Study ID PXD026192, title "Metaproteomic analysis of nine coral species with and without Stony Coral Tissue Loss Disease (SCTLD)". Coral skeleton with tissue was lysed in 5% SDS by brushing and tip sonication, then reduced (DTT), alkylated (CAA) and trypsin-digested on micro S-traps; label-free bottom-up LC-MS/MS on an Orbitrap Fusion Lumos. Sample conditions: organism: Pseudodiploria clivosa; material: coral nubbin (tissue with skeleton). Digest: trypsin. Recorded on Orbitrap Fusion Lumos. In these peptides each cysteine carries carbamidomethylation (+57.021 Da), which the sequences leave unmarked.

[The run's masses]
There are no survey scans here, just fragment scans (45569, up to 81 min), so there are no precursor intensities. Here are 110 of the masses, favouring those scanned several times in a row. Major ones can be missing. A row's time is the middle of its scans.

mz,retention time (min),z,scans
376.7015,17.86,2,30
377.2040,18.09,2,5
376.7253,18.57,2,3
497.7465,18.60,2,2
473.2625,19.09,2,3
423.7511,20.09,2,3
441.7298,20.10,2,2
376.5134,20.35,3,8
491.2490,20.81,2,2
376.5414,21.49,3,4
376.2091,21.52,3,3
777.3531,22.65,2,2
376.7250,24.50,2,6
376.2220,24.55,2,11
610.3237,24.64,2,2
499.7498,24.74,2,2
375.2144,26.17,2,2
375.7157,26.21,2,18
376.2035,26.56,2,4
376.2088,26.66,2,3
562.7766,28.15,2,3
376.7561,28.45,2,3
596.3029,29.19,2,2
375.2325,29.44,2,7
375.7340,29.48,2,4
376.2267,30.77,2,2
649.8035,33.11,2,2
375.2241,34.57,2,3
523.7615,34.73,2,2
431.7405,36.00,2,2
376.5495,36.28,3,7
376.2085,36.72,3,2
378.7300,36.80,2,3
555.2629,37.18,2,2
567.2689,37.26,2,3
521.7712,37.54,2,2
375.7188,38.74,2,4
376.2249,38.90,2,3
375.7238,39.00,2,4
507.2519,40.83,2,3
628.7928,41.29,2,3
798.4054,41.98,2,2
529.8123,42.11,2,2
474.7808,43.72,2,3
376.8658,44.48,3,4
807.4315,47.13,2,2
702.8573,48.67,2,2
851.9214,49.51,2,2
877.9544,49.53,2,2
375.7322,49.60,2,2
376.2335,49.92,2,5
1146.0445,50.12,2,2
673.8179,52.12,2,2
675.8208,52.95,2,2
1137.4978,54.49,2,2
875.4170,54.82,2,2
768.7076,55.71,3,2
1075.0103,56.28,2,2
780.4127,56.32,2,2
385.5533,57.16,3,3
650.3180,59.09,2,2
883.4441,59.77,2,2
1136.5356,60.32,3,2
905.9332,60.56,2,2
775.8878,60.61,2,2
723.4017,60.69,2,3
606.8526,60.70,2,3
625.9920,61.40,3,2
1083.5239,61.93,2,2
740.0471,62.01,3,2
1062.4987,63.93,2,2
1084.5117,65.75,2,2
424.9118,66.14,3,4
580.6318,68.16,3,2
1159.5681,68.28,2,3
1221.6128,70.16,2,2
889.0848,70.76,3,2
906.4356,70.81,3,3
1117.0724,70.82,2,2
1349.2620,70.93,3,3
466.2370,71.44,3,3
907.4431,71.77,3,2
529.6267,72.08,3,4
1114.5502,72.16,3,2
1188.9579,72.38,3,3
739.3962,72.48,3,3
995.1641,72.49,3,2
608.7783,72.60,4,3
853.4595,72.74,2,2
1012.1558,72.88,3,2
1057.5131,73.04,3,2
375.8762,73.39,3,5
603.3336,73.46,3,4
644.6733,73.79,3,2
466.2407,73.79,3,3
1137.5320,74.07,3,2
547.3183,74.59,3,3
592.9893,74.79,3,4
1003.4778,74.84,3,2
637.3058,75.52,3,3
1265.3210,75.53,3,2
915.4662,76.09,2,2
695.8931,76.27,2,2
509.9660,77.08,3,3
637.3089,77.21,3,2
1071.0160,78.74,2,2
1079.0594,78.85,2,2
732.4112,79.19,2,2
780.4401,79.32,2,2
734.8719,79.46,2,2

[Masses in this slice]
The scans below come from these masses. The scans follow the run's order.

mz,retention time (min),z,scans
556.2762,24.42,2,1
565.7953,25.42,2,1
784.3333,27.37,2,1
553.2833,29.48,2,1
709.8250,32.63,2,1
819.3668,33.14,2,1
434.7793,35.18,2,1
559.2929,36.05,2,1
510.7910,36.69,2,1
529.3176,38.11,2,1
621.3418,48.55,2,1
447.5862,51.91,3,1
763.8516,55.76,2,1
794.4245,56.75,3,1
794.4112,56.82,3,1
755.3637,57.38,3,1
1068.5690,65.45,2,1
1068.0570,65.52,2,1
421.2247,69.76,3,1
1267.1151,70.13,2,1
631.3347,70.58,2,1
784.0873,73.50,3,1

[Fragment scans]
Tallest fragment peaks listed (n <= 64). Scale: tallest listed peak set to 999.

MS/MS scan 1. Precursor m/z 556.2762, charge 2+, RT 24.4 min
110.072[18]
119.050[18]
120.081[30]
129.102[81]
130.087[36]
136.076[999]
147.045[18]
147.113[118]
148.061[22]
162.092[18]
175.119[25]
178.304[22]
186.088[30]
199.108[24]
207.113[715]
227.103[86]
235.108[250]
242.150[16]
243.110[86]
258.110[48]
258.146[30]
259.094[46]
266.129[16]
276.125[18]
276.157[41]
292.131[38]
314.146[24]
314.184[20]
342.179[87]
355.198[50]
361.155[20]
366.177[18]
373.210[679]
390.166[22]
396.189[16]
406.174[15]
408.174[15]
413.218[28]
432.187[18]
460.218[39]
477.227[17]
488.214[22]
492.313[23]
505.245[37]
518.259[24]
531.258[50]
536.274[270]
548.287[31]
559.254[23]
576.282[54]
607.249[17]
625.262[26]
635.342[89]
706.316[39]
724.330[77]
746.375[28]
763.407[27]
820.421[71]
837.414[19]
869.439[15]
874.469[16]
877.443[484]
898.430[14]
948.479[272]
Sequence: YAGGQVYPEK [0.99]
What each peak is: Y immonium at 136.08, a2 at 207.11, y3 at 373.21, y8 at 877.44, y9 at 948.48, y4 at 536.27, b2 at 235.11, y1 at 147.11, y5 at 635.34, internal-GGQV at 342.18, internal-GGQ at 243.11, internal-PE at 227.10, y1-H2O at 129.10, y7 at 820.42, b6 at 576.28, y3-H2O at 355.20, y2 at 276.16, b3 at 292.13, y1-NH3 at 130.09, a6 at 548.29, y2-H2O at 258.15, internal-GQ at 186.09, y6-NH3 at 746.38, y6 at 763.41, internal-AGGQ at 314.15, y4-H2O at 518.26, internal-PE-CO at 199.11, b6-NH3 at 559.25, internal-YPE at 390.17

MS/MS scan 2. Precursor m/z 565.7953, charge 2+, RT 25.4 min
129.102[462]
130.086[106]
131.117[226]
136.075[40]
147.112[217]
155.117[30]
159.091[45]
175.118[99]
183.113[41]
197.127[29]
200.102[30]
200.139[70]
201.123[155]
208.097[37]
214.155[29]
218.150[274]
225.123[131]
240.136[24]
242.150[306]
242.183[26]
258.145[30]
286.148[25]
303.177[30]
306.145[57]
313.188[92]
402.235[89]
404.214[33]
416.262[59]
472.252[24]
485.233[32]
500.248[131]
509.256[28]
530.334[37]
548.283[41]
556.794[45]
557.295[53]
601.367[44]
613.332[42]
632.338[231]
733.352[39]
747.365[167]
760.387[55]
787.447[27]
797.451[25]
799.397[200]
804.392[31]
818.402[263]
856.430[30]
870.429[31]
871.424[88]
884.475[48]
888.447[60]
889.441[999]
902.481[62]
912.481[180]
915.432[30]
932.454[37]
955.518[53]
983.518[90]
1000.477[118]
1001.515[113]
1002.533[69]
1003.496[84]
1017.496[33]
Sequence: LQAAN[+0.9840]SELQR [0.99]
What each peak is: y8 at 889.44, b2 at 242.15, y7 at 818.40, y5 at 632.34, y6 at 747.37, b2-NH3 at 225.12, y9-H2O++ at 500.25, y9-NH3 at 1000.48, y1 at 175.12, b3 at 313.19, y8-H2O at 871.42, y3 at 416.26, parent-H2O++ isotope at 557.30, parent-H2O++ at 556.79, y9 at 1017.50, internal-QA at 200.10, y2 at 303.18, a2 at 214.16, y9++ at 509.26, y2-NH3 at 286.15

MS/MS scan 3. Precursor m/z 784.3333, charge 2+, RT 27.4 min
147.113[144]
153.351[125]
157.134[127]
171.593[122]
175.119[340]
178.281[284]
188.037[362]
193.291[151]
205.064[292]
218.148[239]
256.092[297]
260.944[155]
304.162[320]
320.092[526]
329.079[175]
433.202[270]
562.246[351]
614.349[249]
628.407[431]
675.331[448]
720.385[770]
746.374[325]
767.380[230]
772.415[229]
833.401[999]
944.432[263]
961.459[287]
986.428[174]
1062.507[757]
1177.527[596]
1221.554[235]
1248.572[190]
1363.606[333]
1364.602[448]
Sequence: GM[+15.9949]DAN[+0.9840]TQSALEEER [0.99]
What each peak is: y7 at 833.40, y9 at 1062.51, y10 at 1177.53, b3 at 320.09, y5 at 675.33, y12 isotope at 1364.60, y4 at 562.25, y1 at 175.12, y12 at 1363.61, y6 at 746.37, y2 at 304.16, b3-CH4SO at 256.09, b2 at 205.06, y8 at 961.46, y3 at 433.20, y8-NH3 at 944.43, y11 at 1248.57

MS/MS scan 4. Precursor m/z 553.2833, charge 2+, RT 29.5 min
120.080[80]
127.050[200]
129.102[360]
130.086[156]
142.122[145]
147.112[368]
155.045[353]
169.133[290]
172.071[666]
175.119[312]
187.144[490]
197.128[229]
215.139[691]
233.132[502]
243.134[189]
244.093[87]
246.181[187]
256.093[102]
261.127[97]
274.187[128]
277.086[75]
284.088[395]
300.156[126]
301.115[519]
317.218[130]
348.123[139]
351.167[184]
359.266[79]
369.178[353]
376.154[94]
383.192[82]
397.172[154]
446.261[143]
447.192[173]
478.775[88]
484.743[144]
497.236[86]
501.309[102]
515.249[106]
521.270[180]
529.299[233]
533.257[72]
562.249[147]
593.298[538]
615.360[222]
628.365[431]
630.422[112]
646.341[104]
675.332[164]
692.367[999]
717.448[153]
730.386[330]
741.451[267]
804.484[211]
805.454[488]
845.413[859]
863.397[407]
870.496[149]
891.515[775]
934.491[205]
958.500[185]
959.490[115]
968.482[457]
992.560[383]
Sequence: GNELVM[+15.9949]EAVK [0.99]
What each peak is: y6 at 692.37, b2 at 172.07, y5 at 593.30, b3 at 301.12, y7 at 805.45, y6-CH4SO at 628.37, b3-NH3 at 284.09, y1 at 147.11, y1-H2O at 129.10, b2-NH3 at 155.05, y7-CH4SO at 741.45, y5-CH4SO at 529.30, y8 at 934.49, y2 at 246.18, internal-VM[+15.9949]EA at 447.19, y6-NH3 at 675.33, y1-NH3 at 130.09, b4-NH3 at 397.17, y8-CH4SO at 870.50, y4 at 446.26, internal-M[+15.9949]EA at 348.12, y3 at 317.22, internal-EAV at 300.16, internal-VM[+15.9949]E at 376.15

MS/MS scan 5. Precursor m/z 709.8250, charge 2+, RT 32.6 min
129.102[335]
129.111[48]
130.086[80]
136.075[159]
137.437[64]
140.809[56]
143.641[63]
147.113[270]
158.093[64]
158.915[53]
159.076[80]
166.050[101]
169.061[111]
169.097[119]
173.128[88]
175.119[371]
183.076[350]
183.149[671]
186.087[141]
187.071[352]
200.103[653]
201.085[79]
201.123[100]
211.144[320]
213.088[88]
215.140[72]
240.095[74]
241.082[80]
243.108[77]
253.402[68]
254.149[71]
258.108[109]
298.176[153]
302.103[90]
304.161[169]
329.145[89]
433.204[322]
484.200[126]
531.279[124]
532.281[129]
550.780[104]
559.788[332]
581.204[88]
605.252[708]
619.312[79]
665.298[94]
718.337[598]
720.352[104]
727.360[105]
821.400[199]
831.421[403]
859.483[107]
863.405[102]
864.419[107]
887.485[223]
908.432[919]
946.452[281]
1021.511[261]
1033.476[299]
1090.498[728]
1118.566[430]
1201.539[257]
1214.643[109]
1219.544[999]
Sequence: AQEGSDLLGDEER [0.99]
What each peak is: y11 at 1219.54, y10 at 1090.50, y5 at 605.25, b2 at 200.10, y6 at 718.34, y7 at 831.42, y1 at 175.12, internal-EG at 187.07, b2-NH3 at 183.08, y3 at 433.20, y9 at 1033.48, y8 at 946.45, y11-H2O at 1201.54, y2 at 304.16, internal-EG-H2O at 169.06, internal-QE at 258.11, y12-H2O++ at 665.30, b3 at 329.15, internal-EG-CO at 159.08, internal-QE-H2O at 240.10, y1-NH3 at 158.09

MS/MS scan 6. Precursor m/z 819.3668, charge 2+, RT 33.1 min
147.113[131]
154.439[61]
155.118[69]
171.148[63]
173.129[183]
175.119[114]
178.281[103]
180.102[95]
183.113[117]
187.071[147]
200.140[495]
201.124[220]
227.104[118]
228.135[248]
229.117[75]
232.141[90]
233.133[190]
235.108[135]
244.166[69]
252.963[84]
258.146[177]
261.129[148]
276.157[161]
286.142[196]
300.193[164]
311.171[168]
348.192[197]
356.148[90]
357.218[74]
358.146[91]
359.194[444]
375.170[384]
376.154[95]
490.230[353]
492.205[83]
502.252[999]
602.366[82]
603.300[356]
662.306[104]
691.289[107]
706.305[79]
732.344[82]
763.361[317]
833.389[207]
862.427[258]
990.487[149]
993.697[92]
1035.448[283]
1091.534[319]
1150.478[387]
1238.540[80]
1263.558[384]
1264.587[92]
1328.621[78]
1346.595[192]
Sequence: NLM[+15.9949]LDSDSE[+14.0157]TPEEK [0.60]; or NLM[+15.9949]LDSD[+14.0157]SETPEEK [0.20]
Positional isomers that this scan does not fully resolve.
What each peak is, taking the likeliest candidate: y4 at 502.25, a2 at 200.14, y10 at 1150.48, y11 at 1263.56, b3 at 375.17, y5 at 603.30, b2 at 228.14, internal-LD-CO at 201.12, y7 at 833.39, y12-CH4SO at 1346.60, internal-LM[+15.9949]-CO at 233.13, y2-H2O at 258.15, b3-CH4SO at 311.17, y2 at 276.16, internal-LM[+15.9949] at 261.13, y1 at 147.11, internal-PE at 227.10, internal-M[+15.9949]LD at 376.15, b3-NH3 at 358.15, internal-PEE at 356.15, internal-LD at 229.12

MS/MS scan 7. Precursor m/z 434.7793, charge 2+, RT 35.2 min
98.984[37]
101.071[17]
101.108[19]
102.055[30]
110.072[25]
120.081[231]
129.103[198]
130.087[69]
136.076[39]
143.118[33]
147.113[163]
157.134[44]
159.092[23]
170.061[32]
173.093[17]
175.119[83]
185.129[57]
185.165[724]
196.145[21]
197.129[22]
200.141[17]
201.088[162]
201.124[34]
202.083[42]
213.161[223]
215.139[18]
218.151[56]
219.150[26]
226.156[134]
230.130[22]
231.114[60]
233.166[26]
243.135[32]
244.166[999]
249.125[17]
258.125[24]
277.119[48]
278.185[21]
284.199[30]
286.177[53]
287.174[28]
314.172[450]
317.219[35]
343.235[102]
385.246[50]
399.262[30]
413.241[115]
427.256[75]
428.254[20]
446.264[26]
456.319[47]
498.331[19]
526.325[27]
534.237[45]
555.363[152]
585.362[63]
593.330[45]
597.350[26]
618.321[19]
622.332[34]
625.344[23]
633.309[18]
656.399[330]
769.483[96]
Sequence: no confident match

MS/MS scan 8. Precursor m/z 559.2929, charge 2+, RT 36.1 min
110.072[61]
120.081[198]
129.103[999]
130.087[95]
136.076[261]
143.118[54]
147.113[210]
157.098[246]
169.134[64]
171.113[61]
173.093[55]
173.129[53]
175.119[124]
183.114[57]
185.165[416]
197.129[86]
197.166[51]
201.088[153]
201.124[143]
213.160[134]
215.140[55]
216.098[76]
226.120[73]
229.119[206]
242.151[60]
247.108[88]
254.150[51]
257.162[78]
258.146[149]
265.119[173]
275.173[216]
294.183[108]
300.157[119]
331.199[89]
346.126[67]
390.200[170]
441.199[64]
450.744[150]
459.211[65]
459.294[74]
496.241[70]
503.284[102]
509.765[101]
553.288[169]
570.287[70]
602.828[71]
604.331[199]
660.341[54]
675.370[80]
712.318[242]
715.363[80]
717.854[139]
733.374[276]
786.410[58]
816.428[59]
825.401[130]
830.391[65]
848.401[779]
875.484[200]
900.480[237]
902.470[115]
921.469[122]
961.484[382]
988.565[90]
Sequence: GVIDETLDQK [0.99]
What each peak is: a2 at 129.10, y7 at 848.40, internal-VI-CO at 185.17, y8 at 961.48, y6 at 733.37, b2 at 157.10, y2 at 275.17, y1 at 147.11, internal-ID at 229.12, y5 at 604.33, y3 at 390.20, y2-NH3 at 258.15, internal-ID-CO at 201.12, internal-VI at 213.16, b8-H2O at 825.40, y4 at 503.28, y1-NH3 at 130.09, internal-TL-H2O at 197.13, y6-H2O at 715.36, y2-H2O at 257.16, b5-H2O at 496.24, internal-DET at 346.13, y7-H2O at 830.39, internal-IDET at 459.21, internal-TL at 215.14

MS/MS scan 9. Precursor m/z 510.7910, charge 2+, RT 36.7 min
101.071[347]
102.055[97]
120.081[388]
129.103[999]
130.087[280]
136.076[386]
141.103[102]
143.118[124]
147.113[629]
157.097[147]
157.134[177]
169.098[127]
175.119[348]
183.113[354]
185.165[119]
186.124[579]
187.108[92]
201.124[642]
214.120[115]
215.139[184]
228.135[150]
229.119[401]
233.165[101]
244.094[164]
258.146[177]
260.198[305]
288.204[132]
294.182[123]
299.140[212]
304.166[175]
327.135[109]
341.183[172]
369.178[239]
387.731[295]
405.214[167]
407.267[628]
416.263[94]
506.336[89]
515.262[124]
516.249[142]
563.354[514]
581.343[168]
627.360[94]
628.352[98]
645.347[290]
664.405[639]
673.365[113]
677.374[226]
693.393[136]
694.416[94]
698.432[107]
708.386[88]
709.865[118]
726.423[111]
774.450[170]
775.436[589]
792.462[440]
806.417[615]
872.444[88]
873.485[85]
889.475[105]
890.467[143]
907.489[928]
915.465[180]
Sequence: LN[+0.9840]QTGVFIK [0.99]
What each peak is: y1-H2O at 129.10, y8 at 907.49, a2 at 201.12, y6 at 664.41, y1 at 147.11, y3 at 407.27, y7-NH3 at 775.44, y5 at 563.35, y7 at 792.46, b2 at 229.12, F immonium at 120.08, Q immonium at 101.07, y2 at 260.20, y7-H2O++ at 387.73, y1-NH3 at 130.09, internal-TGV at 258.15, internal-GVF at 304.17, y7-H2O at 774.45, internal-TGVF at 405.21, internal-N[+0.9840]Q at 244.09, internal-GV at 157.10, y8-NH3 at 890.47, y8-H2O at 889.48, y4 at 506.34

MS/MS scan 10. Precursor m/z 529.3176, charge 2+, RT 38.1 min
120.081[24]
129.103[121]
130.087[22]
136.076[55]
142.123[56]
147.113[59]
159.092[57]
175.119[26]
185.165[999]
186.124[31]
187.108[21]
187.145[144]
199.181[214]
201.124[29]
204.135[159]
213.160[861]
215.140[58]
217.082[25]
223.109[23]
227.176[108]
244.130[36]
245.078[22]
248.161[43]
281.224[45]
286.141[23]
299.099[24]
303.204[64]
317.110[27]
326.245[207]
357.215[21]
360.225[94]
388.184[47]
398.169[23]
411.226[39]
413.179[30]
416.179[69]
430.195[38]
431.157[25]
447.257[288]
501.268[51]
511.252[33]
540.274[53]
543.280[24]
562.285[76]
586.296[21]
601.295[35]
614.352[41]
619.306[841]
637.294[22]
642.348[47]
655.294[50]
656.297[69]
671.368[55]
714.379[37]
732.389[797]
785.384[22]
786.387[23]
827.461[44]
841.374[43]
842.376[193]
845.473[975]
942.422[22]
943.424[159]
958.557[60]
Sequence: VIILGDSGVGK [0.90]
What each peak is: a2 at 185.17, y9 at 845.47, b2 at 213.16, y7 at 619.31, y8 at 732.39, y5 at 447.26, internal-II-CO at 199.18, b3 at 326.25, y2 at 204.14, y1-H2O at 129.10, internal-II at 227.18, y4 at 360.23, y6 at 562.29, y3 at 303.20, y10 at 958.56, y1 at 147.11, y9-H2O at 827.46, y8-H2O at 714.38, internal-SGV at 244.13, y7-H2O at 601.30, y2-H2O at 186.12, internal-GDSG at 317.11, internal-LGD at 286.14, y1-NH3 at 130.09, y2-NH3 at 187.11

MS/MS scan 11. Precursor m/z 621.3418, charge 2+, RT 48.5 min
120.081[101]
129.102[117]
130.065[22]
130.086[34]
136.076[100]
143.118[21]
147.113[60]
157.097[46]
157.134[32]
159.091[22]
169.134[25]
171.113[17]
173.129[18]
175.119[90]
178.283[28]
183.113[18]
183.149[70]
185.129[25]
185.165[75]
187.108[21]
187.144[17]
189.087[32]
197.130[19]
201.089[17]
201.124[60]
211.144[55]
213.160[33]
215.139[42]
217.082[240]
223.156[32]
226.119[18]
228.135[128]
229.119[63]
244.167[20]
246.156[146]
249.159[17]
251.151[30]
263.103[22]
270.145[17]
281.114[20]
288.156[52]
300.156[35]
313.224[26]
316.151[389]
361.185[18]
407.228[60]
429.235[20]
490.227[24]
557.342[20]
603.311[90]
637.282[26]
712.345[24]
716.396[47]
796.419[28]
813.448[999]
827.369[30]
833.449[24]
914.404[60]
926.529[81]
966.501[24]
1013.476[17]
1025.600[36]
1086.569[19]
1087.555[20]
Sequence: TN[+0.9840]VIPIIEDAR [0.98]
What each peak is: y7 at 813.45, b3 at 316.15, b2 at 217.08, y2 at 246.16, y5 at 603.31, y1 at 175.12, y8 at 926.53, internal-VI-CO at 185.17, internal-IP-CO at 183.15, y7++ at 407.23, internal-IP at 211.14, a3 at 288.16, y6 at 716.40, y9 at 1025.60, internal-VI at 213.16, a2 at 189.09, y7-NH3 at 796.42, y4 at 490.23, b4 at 429.24, y3 at 361.19

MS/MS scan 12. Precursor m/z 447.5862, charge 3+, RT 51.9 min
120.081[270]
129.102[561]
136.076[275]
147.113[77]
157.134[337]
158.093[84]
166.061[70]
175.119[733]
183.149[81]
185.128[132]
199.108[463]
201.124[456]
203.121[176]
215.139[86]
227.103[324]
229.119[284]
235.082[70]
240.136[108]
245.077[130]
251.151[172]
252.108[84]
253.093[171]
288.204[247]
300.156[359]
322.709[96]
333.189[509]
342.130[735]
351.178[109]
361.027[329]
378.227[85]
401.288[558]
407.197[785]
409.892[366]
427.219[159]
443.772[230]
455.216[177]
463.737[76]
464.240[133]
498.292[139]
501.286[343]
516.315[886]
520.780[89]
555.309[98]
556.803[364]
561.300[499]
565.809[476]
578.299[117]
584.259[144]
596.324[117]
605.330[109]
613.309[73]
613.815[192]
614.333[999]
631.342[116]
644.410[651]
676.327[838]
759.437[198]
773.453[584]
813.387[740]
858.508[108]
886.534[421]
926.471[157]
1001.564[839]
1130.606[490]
Sequence: LPEDLEKDLLR [0.99]
What each peak is: y10++ at 614.33, y4 at 516.32, y8 at 1001.56, internal-PED at 342.13, y1 at 175.12, y5 at 644.41, y6 at 773.45, y3 at 401.29, y9 at 1130.61, y9++ at 565.81, internal-PE-CO at 199.11, internal-DL-CO at 201.12, y7 at 886.53, y10+++ at 409.89, y9-H2O++ at 556.80, y8++ at 501.29, internal-PE at 227.10, internal-DL at 229.12, y2 at 288.20, y7++ at 443.77, b4 at 455.22, a4 at 427.22, internal-PEDLE at 584.26, internal-ED at 245.08, y10-H2O++ at 605.33, y5++ at 322.71, y6-H2O++ at 378.23, y1-NH3 at 158.09, a2 at 183.15

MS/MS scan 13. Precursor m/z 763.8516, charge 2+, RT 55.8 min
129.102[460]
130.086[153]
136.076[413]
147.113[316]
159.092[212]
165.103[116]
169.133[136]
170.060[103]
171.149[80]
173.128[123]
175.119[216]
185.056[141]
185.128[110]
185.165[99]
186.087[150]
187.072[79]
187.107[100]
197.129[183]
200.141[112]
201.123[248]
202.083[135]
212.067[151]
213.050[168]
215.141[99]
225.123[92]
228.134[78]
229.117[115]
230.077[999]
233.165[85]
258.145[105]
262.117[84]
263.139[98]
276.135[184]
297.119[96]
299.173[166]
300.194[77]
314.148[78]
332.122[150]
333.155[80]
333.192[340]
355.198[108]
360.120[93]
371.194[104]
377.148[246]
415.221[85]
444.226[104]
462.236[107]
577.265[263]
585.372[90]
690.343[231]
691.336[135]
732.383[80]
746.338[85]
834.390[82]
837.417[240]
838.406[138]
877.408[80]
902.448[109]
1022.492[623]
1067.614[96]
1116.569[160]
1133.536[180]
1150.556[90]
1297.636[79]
Sequence: unidentified

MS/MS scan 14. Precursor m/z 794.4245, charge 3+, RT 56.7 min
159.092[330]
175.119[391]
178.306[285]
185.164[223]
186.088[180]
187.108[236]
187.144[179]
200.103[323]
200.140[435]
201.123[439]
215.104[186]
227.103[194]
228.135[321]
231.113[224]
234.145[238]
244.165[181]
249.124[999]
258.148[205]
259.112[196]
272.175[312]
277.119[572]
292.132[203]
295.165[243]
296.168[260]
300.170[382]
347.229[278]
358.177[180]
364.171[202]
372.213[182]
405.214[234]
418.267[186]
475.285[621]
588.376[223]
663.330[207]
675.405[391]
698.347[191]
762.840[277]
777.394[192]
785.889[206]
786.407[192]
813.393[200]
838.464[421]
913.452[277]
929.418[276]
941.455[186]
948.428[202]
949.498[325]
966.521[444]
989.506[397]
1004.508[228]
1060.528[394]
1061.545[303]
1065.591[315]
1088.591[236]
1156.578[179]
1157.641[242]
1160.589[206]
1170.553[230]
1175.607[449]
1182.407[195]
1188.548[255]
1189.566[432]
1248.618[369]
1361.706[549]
Sequence: EFVNQGRNLQQVQYSIGALSK as its M+2 isotope [0.90]
What each peak is: a2 at 249.12, y5 at 475.29, b2 at 277.12, y9 at 966.52, y4-NH3++ at 201.12, y8 at 838.46, y7 at 675.41, y9-NH3 at 949.50, y10 at 1065.59, y3 at 347.23, y2 at 234.15, y6 at 588.38, internal-SIG at 258.15, b7-H2O at 813.39, b2-H2O at 259.11, y4 at 418.27, b3-H2O at 358.18

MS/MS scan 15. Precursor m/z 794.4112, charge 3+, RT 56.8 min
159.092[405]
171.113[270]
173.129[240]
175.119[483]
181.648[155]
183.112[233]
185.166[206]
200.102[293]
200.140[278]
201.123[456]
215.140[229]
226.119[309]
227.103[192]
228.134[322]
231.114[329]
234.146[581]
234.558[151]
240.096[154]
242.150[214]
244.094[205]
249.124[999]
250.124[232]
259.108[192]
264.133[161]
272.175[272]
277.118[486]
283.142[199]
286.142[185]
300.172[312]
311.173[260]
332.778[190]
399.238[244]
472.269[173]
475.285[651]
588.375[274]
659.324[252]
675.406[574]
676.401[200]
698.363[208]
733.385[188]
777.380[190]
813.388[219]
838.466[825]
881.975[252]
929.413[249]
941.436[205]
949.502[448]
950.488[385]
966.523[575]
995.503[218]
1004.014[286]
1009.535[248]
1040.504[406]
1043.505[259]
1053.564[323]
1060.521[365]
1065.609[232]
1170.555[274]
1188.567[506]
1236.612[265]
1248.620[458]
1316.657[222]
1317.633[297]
Sequence: EFVN[+0.9840]QGRN[+0.9840]LQQVQYSIGALSK [0.90]; or EFVNQ[+0.9840]GRN[+0.9840]LQQVQYSIGALSK [0.05]
Positional isomers that this scan does not fully resolve.
What each peak is, taking the likeliest candidate: a2 at 249.12, y8 at 838.47, y5 at 475.29, y2 at 234.15, y9 at 966.52, y7 at 675.41, b10 at 1188.57, b2 at 277.12, y4-NH3++ at 201.12, y9-NH3 at 949.50, b9 at 1060.52, internal-QV at 228.13, internal-QV-CO at 200.14, b10-H2O at 1170.56, y6 at 588.38, internal-IG at 171.11, y16++ at 881.98, b8-H2O at 929.41, y10 at 1065.61, internal-LQ at 242.15, internal-N[+0.9840]Q at 244.09, b2-H2O at 259.11

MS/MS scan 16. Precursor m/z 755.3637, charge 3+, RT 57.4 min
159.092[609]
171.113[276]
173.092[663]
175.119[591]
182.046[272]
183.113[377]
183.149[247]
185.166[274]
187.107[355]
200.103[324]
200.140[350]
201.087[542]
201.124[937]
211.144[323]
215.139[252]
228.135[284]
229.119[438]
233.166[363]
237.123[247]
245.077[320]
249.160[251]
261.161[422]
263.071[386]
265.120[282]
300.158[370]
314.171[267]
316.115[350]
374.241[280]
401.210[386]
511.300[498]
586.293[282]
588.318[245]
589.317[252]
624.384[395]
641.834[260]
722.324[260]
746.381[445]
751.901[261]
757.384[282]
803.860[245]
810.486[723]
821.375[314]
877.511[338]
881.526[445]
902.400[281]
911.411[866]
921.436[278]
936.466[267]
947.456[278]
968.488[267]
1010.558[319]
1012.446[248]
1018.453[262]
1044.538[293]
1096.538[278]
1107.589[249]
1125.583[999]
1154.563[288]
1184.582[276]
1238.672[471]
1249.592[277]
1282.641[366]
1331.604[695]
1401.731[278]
Sequence: AEDM[+15.9949]AN[+0.9840]LTYLN[+0.9840]EASVLHNLK [0.85]; or AEDM[+15.9949]ANLTYLN[+0.9840]EASVLHNLK as its M+1 isotope [0.10]
A deamidated peptide is hard to tell from a heavier isotope of the unmodified one.
What each peak is, taking the likeliest candidate: y10 at 1125.58, y7 at 810.49, a2 at 173.09, b2 at 201.09, y4 at 511.30, y11 at 1238.67, y8 at 881.53, y5 at 624.38, internal-AN[+0.9840]L at 300.16, b3 at 316.12, y9 at 1010.56, y3 at 374.24, y12 at 1401.73, y13++ at 751.90, y10-H2O at 1107.59

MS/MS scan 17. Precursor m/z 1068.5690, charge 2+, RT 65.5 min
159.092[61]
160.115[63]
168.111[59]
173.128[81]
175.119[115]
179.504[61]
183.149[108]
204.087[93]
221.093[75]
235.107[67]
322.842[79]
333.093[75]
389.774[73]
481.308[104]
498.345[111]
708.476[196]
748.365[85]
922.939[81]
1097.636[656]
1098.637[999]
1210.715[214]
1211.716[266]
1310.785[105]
Sequence: YGITDEM[+15.9949]VLPYEPIPIIR as its M+1 isotope [0.90]
What each peak is: y9 isotope at 1098.64, y9 at 1097.64, y10 isotope at 1211.72, y10 at 1210.72, y6 at 708.48, y1 at 175.12, y4 at 498.35, y4-NH3 at 481.31, b2 at 221.09

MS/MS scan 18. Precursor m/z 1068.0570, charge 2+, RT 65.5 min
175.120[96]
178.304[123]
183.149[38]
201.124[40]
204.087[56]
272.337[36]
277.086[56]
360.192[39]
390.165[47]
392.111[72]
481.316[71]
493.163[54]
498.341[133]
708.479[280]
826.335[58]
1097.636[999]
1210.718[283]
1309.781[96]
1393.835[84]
Sequence: YGITDEM[+15.9949]VLPYEPIPIIR [0.90]
What each peak is: y9 at 1097.64, y10 at 1210.72, y6 at 708.48, y4 at 498.34, y1 at 175.12, y11 at 1309.78, internal-DEM[+15.9949] at 392.11, y4-NH3 at 481.32, b7 at 826.34, internal-EM[+15.9949] at 277.09, internal-TDEM[+15.9949] at 493.16, internal-PYE at 390.17

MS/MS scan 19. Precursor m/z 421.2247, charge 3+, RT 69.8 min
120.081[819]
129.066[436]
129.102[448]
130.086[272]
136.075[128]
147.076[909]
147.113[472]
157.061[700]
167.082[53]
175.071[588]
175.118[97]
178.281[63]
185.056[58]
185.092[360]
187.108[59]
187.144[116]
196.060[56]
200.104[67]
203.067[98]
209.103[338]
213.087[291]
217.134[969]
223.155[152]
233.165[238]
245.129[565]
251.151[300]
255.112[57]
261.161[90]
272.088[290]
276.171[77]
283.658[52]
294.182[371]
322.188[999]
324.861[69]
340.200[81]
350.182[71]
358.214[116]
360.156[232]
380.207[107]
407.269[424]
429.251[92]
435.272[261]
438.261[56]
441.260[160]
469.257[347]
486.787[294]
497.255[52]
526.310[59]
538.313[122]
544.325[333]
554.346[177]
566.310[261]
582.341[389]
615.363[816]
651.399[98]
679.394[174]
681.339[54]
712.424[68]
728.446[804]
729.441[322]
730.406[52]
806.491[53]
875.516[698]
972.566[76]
Sequence: SSDPFIAHLFK [0.99]
What each peak is: internal-IAH at 322.19, internal-PF-CO at 217.13, a2 at 147.08, F immonium at 120.08, y5 at 615.36, y6 at 728.45, b2-H2O at 157.06, y7 at 875.52, b2 at 175.07, internal-PF at 245.13, y1 at 147.11, y1-H2O at 129.10, y3 at 407.27, y2 at 294.18, internal-DP-CO at 185.09, internal-FIAH at 469.26, internal-AH at 209.10, y4 at 544.33, internal-HL at 251.15, y8++ at 486.79, internal-DP at 213.09, b3-H2O at 272.09, y1-NH3 at 130.09, internal-PFIAH at 566.31, internal-IAHL at 435.27, internal-FI-CO at 233.17, internal-DPF at 360.16, internal-PFIAHL at 679.39, internal-HL-CO at 223.16, internal-PFI at 358.21, internal-SD at 203.07, internal-PFIA at 429.25, internal-FI at 261.16, y2-H2O at 276.17, y8 at 972.57, y8+++ at 324.86, y4-H2O at 526.31, internal-SD-H2O at 185.06, y7++ at 438.26

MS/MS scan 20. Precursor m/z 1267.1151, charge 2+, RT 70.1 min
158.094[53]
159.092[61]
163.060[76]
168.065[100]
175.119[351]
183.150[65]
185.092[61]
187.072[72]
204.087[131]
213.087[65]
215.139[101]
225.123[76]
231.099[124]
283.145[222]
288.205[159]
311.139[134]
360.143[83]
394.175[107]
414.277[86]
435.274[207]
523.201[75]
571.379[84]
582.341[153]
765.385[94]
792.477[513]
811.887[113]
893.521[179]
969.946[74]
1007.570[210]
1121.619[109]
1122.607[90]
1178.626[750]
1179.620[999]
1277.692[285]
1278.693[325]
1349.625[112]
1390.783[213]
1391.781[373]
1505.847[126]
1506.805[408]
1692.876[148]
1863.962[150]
Sequence: FYTEEGNWDLVGN[+0.9840]NTPIFFIR [0.90]
What each peak is: y10 at 1179.62, y6 at 792.48, y13 at 1506.81, y12 at 1391.78, y1 at 175.12, y11 at 1278.69, a2 at 283.15, y8 at 1007.57, y3 at 435.27, y7 at 893.52, y2 at 288.21, y4 at 582.34, y16 at 1863.96, y14 at 1692.88, b2 at 311.14, internal-TE at 231.10, b3-H2O at 394.18, y9 at 1122.61, internal-TEE at 360.14, internal-EG at 187.07, internal-TE-H2O at 213.09, W immonium at 159.09, y1-NH3 at 158.09

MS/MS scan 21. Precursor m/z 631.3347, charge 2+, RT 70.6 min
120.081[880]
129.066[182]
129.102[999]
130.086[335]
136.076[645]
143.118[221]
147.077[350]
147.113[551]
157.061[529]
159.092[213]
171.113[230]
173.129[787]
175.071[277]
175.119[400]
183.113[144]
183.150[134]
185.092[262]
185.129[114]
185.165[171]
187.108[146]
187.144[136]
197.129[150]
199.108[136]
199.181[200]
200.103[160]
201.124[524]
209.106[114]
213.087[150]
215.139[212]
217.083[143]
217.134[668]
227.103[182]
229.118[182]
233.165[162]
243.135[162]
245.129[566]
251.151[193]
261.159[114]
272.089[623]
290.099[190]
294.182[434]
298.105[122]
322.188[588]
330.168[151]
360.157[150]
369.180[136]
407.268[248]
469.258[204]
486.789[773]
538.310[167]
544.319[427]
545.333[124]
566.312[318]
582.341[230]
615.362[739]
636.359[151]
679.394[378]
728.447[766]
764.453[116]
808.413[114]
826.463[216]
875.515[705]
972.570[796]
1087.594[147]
Same neutral mass as scan 19, at another charge. Shared peaks include that scan's y1, y2, y3, y5, y6, y7, y8 and y8++.
Sequence: SSDPFIAHLFK [0.99]
What each peak is: y1-H2O at 129.10, F immonium at 120.08, y8 at 972.57, y8++ at 486.79, y6 at 728.45, y5 at 615.36, y7 at 875.52, internal-PF-CO at 217.13, b3-H2O at 272.09, internal-IAH at 322.19, internal-PF at 245.13, y1 at 147.11, b2-H2O at 157.06, y2 at 294.18, internal-PFIAHL at 679.39, a2 at 147.08, y1-NH3 at 130.09, internal-PFIAH at 566.31, b2 at 175.07, internal-DP-CO at 185.09, y3 at 407.27, internal-FIAH at 469.26, internal-HL at 251.15, b3 at 290.10, internal-FI-CO at 233.17, internal-DP at 213.09, internal-DPF at 360.16, y9 at 1087.59, internal-FI at 261.16, internal-IA at 185.13

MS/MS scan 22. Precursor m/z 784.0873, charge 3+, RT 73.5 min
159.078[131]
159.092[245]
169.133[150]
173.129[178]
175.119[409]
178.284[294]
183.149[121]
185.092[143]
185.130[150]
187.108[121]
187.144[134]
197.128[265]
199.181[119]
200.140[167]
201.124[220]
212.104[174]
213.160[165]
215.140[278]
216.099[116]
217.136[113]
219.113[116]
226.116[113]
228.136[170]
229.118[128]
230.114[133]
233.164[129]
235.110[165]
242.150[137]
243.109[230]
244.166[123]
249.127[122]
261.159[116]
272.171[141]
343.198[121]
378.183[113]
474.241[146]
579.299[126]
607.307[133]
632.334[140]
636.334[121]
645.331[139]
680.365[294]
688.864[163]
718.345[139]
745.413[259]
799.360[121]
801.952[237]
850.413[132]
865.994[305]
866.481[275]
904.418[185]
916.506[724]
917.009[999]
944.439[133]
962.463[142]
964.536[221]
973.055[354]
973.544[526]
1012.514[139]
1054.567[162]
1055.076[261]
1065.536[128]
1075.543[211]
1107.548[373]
Sequence: no confident match

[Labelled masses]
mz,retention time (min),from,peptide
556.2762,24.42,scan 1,YAGGQVYPEK
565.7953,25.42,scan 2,LQAAN[+0.9840]SELQR
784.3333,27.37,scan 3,GM[+15.9949]DAN[+0.9840]TQSALEEER
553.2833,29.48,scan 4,GNELVM[+15.9949]EAVK
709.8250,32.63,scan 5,AQEGSDLLGDEER
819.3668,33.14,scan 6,NLM[+15.9949]LDSDSE[+14.0157]TPEEK (uncertain)
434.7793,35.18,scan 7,no label
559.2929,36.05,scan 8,GVIDETLDQK
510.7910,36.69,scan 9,LN[+0.9840]QTGVFIK
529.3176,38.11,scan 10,VIILGDSGVGK
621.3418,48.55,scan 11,TN[+0.9840]VIPIIEDAR
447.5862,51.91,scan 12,LPEDLEKDLLR
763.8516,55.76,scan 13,no label
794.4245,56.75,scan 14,EFVNQGRNLQQVQYSIGALSK as its M+2 isotope
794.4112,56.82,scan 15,EFVN[+0.9840]QGRN[+0.9840]LQQVQYSIGALSK (site uncertain)
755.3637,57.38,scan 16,AEDM[+15.9949]AN[+0.9840]LTYLN[+0.9840]EASVLHNLK
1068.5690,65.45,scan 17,YGITDEM[+15.9949]VLPYEPIPIIR as its M+1 isotope
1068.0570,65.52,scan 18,YGITDEM[+15.9949]VLPYEPIPIIR
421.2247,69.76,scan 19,SSDPFIAHLFK
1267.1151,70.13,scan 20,FYTEEGNWDLVGN[+0.9840]NTPIFFIR
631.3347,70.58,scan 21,SSDPFIAHLFK
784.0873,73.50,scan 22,no label